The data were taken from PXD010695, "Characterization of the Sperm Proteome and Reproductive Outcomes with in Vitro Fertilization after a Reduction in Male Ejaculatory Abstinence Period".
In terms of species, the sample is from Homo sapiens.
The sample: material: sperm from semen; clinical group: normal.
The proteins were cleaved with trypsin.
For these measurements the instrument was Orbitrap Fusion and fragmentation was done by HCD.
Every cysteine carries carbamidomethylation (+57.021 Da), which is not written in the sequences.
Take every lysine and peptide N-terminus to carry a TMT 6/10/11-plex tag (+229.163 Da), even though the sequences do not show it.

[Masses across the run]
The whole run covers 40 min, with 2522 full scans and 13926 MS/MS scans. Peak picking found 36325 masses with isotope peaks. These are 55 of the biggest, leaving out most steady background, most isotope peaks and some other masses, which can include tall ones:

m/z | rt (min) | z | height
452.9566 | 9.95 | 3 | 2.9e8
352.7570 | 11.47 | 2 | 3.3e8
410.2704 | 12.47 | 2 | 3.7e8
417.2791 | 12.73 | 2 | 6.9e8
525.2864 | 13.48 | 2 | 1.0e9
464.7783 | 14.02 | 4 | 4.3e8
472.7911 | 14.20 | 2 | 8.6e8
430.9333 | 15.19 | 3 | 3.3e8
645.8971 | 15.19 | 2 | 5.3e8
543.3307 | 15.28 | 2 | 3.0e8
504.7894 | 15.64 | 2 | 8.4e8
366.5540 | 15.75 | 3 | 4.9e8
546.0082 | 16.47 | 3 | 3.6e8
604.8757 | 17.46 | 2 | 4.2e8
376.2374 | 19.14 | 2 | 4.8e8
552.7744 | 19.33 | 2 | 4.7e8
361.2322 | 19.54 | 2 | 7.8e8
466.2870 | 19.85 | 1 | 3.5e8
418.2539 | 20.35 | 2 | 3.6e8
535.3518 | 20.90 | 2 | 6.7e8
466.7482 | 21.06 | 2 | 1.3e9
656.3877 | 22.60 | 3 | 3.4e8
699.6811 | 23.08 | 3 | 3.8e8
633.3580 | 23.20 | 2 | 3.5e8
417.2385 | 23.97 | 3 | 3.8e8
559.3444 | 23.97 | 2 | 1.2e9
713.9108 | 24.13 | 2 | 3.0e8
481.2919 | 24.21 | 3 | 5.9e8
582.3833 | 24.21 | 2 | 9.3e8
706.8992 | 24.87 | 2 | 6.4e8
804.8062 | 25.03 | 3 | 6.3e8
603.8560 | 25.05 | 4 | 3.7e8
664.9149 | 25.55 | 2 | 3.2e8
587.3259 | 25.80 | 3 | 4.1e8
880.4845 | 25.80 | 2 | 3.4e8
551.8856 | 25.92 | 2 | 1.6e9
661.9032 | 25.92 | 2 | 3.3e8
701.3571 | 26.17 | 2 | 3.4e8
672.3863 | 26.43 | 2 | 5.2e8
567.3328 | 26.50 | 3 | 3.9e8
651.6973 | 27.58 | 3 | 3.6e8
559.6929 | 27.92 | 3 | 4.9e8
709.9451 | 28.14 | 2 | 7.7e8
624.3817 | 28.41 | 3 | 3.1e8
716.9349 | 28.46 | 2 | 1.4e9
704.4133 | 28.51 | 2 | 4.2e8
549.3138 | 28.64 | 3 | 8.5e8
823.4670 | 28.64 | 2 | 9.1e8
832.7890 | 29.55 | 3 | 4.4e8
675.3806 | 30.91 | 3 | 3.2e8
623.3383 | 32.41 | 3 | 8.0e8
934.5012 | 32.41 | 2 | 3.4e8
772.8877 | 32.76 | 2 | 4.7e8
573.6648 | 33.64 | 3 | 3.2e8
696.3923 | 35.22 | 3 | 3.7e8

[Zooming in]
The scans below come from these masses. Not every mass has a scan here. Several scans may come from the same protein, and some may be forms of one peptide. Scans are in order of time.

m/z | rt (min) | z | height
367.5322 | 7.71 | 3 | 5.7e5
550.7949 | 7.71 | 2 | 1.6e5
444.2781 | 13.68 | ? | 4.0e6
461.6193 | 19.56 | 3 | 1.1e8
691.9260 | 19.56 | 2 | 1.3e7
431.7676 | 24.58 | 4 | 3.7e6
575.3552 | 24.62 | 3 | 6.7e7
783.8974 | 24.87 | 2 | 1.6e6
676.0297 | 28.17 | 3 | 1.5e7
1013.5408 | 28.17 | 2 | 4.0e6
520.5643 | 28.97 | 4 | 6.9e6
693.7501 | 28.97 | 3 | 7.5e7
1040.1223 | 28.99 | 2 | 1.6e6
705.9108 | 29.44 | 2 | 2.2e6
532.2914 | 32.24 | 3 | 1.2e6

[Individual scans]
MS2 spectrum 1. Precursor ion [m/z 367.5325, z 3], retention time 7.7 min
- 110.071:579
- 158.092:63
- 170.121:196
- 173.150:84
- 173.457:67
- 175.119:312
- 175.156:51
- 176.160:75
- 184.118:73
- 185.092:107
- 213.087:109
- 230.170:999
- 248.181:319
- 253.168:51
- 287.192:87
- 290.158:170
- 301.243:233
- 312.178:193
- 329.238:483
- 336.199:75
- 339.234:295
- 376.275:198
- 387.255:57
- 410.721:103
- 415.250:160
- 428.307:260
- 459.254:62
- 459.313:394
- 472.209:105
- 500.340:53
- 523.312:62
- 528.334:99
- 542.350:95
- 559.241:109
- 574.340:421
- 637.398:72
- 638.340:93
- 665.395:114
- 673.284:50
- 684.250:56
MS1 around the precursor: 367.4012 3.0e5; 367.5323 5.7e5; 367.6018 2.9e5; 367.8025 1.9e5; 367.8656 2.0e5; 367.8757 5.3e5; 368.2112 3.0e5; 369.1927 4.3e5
Peaks accounted for: 175.119 = y1 +R, 312.178 = y2 +H, 472.209 = y3 +C, 559.241 = y4 +S, 673.284 = y5 +N, 329.238 = b1 +V, 428.307 = b2 +V, 542.350 = b3 +N, 158.092 = y1-NH3, 301.243 = a1, 110.071 = immonium H, 230.170 = intact tag
Rank 1: VVNSCHR (firm)

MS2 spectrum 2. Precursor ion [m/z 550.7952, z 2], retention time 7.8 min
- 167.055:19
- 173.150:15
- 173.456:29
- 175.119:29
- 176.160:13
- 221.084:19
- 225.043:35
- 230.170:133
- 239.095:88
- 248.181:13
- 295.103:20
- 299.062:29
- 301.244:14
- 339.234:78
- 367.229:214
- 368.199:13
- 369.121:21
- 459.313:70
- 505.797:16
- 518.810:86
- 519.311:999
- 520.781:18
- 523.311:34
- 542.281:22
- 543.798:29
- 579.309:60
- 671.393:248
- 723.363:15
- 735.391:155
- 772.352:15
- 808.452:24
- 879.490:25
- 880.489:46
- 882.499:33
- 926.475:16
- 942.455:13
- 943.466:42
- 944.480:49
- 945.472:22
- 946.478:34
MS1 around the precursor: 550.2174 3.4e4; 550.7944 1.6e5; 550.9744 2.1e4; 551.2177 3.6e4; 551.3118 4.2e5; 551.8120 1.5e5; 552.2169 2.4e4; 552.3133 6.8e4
Peaks accounted for: 175.119 = y1 +R, 772.352 = y6, 926.475 = b6, 301.244 = a1, 542.281 = p-NH3++, 230.170 = intact tag
Rank 1: VVNSCHR (good)

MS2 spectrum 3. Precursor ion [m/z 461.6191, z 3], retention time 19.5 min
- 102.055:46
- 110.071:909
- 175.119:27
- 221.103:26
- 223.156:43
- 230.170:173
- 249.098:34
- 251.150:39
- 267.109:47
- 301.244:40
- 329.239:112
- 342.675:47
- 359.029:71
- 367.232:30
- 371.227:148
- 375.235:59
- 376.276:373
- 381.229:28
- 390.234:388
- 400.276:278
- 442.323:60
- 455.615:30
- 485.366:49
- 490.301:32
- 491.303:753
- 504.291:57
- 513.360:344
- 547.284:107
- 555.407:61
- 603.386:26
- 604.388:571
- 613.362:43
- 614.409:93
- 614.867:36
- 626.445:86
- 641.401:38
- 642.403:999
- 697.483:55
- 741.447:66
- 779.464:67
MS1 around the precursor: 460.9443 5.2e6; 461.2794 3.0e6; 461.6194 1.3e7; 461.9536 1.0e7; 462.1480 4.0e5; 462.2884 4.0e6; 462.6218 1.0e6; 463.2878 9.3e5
Peaks accounted for: 376.276 = y1 +K, 491.303 = y2 +D, 604.388 = y3 +L, 741.447 = y4 +H, 371.227 = y4++, 329.239 = b1 +V, 400.276 = b2 +A, 513.360 = b3 +I, 642.403 = b4 +E, 779.464 = b5 +H, 390.234 = b5++, 504.291 = b7++ +LD, 381.229 = b5-H2O++, 301.244 = a1, 485.366 = a3, 614.409 = a4, 455.615 = p-H2O+++, 223.156 = int(HL-CO), 249.098 = int(EH-H2O), 251.150 = int(HL), 267.109 = int(EH), 102.055 = immonium E, 110.071 = immonium H, 230.170 = intact tag
Rank 1: VAIEHLDK (firm)

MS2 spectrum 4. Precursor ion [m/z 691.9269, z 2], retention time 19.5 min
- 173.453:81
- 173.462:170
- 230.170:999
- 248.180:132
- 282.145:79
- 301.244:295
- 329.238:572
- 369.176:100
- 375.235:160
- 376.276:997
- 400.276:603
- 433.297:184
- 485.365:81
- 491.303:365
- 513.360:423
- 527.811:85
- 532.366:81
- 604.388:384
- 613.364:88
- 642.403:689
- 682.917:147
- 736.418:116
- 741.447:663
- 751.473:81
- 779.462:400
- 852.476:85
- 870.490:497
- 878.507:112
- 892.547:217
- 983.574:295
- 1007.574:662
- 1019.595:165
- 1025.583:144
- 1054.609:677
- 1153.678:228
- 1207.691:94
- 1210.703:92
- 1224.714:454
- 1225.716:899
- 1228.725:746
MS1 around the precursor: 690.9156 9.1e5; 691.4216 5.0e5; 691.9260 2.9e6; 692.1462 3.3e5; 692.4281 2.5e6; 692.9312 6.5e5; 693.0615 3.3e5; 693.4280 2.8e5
Same neutral mass as scan 3, at another charge and at about the same time. The peaks in common include that scan's b2, b3, b4, b5, y1, y2, y3 and y4.
Peaks accounted for: 376.276 = y1 +K, 491.303 = y2 +D, 604.388 = y3 +L, 741.447 = y4 +H, 870.490 = y5 +E, 983.574 = y6 +I, 1054.609 = y7 +A, 527.811 = y7++, 329.238 = b1 +V, 400.276 = b2 +A, 513.360 = b3 +I, 642.403 = b4 +E, 779.462 = b5 +H, 892.547 = b6 +L, 1007.574 = b7 +D, 852.476 = y5-H2O, 301.244 = a1, 485.365 = a3, 682.917 = p-H2O++, 230.170 = intact tag
Rank 1: VAIEHLDK (firm)

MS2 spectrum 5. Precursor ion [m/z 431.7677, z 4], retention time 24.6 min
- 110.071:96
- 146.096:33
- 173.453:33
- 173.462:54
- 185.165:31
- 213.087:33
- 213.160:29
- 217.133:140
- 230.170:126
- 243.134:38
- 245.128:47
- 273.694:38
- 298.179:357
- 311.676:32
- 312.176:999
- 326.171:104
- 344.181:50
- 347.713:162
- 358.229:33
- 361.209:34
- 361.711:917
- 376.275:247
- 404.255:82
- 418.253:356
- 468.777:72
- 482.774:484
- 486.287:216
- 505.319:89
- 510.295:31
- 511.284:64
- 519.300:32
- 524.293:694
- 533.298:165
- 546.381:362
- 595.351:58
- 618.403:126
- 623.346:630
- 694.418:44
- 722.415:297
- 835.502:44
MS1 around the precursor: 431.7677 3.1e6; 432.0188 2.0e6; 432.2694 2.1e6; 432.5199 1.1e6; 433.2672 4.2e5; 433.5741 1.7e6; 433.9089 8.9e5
Peaks accounted for: 376.275 = y1 +K, 546.381 = y3 +IG, 273.694 = y3++, 358.229 = b1 +Q, 486.287 = b2 +Q, 623.346 = b3 +H, 312.176 = b3++, 722.415 = b4 +V, 361.711 = b4++, 835.502 = b5 +I, 418.253 = b5++, 482.774 = b6++ +E, 533.298 = b7++ +T, 524.293 = b7-H2O++, 595.351 = a3, 694.418 = a4, 185.165 = int(VI-CO), 213.160 = int(VI), 243.134 = int(IE), 326.171 = int(IET-H2O), 344.181 = int(IET), 110.071 = immonium H, 230.170 = intact tag
Rank 1: QQHVIETLIGK (firm)

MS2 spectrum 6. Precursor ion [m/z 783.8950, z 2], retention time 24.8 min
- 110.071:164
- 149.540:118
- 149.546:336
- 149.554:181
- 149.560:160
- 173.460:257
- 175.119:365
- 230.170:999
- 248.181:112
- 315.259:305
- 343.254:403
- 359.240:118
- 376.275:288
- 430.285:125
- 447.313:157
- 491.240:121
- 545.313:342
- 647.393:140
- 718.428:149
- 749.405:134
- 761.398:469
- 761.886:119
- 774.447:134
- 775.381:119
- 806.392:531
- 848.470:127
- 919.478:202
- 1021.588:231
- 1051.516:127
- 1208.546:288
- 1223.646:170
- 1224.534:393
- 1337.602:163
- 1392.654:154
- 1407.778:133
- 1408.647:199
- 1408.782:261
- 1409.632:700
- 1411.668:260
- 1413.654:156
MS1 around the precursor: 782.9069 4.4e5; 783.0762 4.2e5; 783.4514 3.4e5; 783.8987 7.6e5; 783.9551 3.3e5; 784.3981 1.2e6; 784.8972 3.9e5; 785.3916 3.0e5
Peaks accounted for: 175.119 = y1 +R, 359.240 = y3 +IA, 761.398 = y6 +LCE, 1224.534 = y10, 343.254 = b1 +L, 430.285 = b2 +S, 806.392 = b5 +TCD, 919.478 = b6 +L, 1208.546 = b8 +CE, 315.259 = a1, 775.381 = p-NH3++, 230.170 = intact tag
Rank 1: LSTCDLCEIAR (firm)
Probably mixed in: LSDGFVAAEAK/2 at m/z 783.45, with 376.275 = y1, 447.313 = y2, 545.313 = b3, 647.393 = y4, 718.428 = y5, 749.405 = b5, 848.470 = b6, 1021.588 = y8, 1223.646 = y10

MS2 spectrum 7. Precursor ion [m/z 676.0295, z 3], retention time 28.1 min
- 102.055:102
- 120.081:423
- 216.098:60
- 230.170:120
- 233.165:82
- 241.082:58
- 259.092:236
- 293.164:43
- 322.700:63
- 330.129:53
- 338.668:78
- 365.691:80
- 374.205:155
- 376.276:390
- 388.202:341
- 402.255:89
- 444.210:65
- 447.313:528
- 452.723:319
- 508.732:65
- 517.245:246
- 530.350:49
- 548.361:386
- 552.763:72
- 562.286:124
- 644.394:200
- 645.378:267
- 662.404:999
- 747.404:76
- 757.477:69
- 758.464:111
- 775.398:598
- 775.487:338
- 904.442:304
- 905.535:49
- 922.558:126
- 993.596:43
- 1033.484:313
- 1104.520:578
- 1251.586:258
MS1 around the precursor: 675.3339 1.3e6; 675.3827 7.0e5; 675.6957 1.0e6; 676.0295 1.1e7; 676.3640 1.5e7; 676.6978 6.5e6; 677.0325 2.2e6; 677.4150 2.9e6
Peaks accounted for: 376.276 = y1 +K, 447.313 = y2 +A, 548.361 = y3 +T, 662.404 = y4 +N, 775.487 = y5 +I, 922.558 = y6 +F, 993.596 = y7 +A, 402.255 = b2 +TA, 562.286 = b3 +C, 775.398 = b5 +NV, 904.442 = b6 +E, 1033.484 = b7 +E, 1104.520 = b8 +A, 1251.586 = b9 +F, 530.350 = y3-H2O, 644.394 = y4-H2O, 645.378 = y4-NH3, 322.700 = y4-H2O++, 757.477 = y5-H2O, 758.464 = y5-NH3, 905.535 = y6-NH3, 747.404 = a5, 216.098 = int(NT), 241.082 = int(EE-H2O), 259.092 = int(EE), 330.129 = int(EEA), 102.055 = immonium E, 120.081 = immonium F, 230.170 = intact tag
Rank 1: TACNVEEAFINTAK (firm)

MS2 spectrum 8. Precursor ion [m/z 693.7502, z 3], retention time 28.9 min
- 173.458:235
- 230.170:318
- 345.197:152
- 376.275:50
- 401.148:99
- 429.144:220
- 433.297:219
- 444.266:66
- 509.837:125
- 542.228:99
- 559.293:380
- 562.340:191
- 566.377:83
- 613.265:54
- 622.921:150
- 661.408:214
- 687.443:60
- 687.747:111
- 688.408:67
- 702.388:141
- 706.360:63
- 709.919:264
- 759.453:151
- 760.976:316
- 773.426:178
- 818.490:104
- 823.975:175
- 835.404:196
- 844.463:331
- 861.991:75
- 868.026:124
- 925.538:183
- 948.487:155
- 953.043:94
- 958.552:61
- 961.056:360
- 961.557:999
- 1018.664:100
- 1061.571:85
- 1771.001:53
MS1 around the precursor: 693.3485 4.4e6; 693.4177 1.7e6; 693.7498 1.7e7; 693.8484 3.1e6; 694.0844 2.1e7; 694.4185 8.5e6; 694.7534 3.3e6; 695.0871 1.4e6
Peaks accounted for: 376.275 = y1 +K, 433.297 = y2 +G, 562.340 = y3 +E, 661.408 = y4 +V, 1018.664 = y5 +K, 509.837 = y5++, 566.377 = y6++ +I, 622.921 = y7++ +L, 687.443 = y8++ +E, 760.976 = y9++ +F, 818.490 = y10++ +D, 868.026 = y11++ +V, 345.197 = b1 +D, 444.266 = b2 +V, 559.293 = b3 +D, 706.360 = b4 +F, 835.404 = b5 +E, 948.487 = b6 +L, 1061.571 = b7 +I, 709.919 = b8++ +K, 759.453 = b9++ +V, 823.975 = b10++ +E, 687.747 = p-H2O+++, 230.170 = intact tag
Rank 1: DVDFELIKVEGK (firm)

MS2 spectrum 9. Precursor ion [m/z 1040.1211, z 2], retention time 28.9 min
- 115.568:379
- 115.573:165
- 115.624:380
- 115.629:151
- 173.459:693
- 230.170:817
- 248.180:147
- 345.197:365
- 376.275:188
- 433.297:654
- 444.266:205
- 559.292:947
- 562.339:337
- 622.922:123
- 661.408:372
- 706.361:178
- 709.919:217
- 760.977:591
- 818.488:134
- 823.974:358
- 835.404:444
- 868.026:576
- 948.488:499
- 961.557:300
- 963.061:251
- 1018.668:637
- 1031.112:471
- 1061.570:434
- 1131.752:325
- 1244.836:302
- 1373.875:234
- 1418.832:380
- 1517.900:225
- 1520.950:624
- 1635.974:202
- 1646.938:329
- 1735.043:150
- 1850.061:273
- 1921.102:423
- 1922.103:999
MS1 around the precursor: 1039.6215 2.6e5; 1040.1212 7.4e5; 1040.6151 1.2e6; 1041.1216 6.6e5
Same neutral mass as scan 8, in a different charge state and at about the same time. Shared peaks include that scan's y2, y3, y4, y5, y7++, y9++, y10++ and y11++.
Peaks accounted for: 376.275 = y1 +K, 433.297 = y2 +G, 562.339 = y3 +E, 661.408 = y4 +V, 1018.668 = y5 +K, 1131.752 = y6 +I, 1244.836 = y7 +L, 622.922 = y7++, 1373.875 = y8 +E, 1520.950 = y9 +F, 760.977 = y9++, 1635.974 = y10 +D, 818.488 = y10++, 1735.043 = y11 +V, 868.026 = y11++, 345.197 = b1 +D, 444.266 = b2 +V, 559.292 = b3 +D, 706.361 = b4 +F, 835.404 = b5 +E, 948.488 = b6 +L, 1061.570 = b7 +I, 1418.832 = b8 +K, 709.919 = b8++, 1517.900 = b9 +V, 1646.938 = b10 +E, 823.974 = b10++, 1031.112 = p-H2O++, 230.170 = intact tag
Rank 1: DVDFELIKVEGK (firm)

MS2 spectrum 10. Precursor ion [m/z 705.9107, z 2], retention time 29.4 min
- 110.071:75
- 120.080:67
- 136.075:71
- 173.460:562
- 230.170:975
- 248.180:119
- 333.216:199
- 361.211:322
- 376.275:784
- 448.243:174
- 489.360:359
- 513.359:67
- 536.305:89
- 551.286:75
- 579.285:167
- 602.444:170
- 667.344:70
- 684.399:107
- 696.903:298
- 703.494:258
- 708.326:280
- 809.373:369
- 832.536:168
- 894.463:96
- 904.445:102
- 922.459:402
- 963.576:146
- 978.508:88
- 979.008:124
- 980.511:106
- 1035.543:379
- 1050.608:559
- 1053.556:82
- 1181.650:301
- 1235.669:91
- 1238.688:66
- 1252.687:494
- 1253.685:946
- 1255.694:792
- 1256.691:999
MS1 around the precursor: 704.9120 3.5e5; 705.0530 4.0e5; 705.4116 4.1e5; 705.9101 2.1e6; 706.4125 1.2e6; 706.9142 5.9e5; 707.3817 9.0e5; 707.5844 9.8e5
Peaks accounted for: 376.275 = y1 +K, 489.360 = y2 +L, 602.444 = y3 +L, 703.494 = y4 +T, 832.536 = y5 +E, 963.576 = y6 +M, 1050.608 = y7 +S, 361.211 = b1 +M, 448.243 = b2 +S, 579.285 = b3 +M, 708.326 = b4 +E, 809.373 = b5 +T, 922.459 = b6 +L, 1035.543 = b7 +L, 904.445 = b6-H2O, 333.216 = a1, 551.286 = a3, 894.463 = a6, 696.903 = p-H2O++, 230.170 = intact tag
Rank 1: MSMETLLK (firm)

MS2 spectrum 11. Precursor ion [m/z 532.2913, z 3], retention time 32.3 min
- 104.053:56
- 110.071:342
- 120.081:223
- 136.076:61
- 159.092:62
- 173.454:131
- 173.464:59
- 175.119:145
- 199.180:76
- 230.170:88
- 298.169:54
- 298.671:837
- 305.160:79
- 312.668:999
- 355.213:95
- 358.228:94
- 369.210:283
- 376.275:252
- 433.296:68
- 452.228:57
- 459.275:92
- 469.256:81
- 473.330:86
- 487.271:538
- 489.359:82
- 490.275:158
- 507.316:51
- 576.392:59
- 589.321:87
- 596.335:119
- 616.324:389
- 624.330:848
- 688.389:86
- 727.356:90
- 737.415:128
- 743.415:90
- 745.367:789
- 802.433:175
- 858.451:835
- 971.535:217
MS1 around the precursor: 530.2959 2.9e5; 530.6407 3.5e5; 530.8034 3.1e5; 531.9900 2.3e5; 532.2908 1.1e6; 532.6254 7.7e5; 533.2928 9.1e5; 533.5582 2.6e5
Peaks accounted for: 175.119 = y1 +R, 469.256 = y3 +FF, 616.324 = y4 +F, 745.367 = y5 +E, 858.451 = y6 +I, 971.535 = y7 +L, 358.228 = b1 +Q, 487.271 = b2 +E, 624.330 = b3 +H, 312.668 = b3++, 737.415 = b4 +L, 369.210 = b4++, 490.275 = b6++ +IE, 305.160 = y2-NH3, 452.228 = y3-NH3, 727.356 = y5-H2O, 459.275 = a2, 596.335 = a3, 110.071 = immonium H, 120.081 = immonium F, 230.170 = intact tag
Rank 1: QEHLIEFFFR (firm)

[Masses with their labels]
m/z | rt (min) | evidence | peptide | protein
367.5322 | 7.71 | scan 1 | VVNSCHR | CCT5
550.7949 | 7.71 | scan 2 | VVNSCHR | CCT5
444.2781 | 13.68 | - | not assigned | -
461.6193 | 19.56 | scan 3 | VAIEHLDK | CCT5
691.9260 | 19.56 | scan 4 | VAIEHLDK | CCT5
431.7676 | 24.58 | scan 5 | QQHVIETLIGK | CCT5
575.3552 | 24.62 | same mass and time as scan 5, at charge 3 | QQHVIETLIGK | CCT5
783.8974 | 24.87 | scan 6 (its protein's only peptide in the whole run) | LSTCDLCEIAR | AMPD3 (rests on one peptide)
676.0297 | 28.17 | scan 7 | TACNVEEAFINTAK | RAB2B
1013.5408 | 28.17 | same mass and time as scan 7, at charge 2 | TACNVEEAFINTAK | RAB2B
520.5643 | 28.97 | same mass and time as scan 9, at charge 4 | DVDFELIKVEGK | CCT5
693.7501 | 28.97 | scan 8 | DVDFELIKVEGK | CCT5
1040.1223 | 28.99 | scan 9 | DVDFELIKVEGK | CCT5
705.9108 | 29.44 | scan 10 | MSMETLLK | SPEF2
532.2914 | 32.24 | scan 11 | QEHLIEFFFR | SPEF2

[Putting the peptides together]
- Scans 1, 2, 3, 4, 5, 8 and 9: 4 peptides of T-complex protein 1 subunit epsilon (CCT5, P48643). These scans cover residues 143-150, 177-183, 203-214 and 503-513 of its 541 residues.
- Scans 10 and 11: 2 peptides of Sperm flagellar protein 2 (SPEF2, Q9C093). These scans cover residues 1605-1614 and 1719-1726 of its 1822 residues.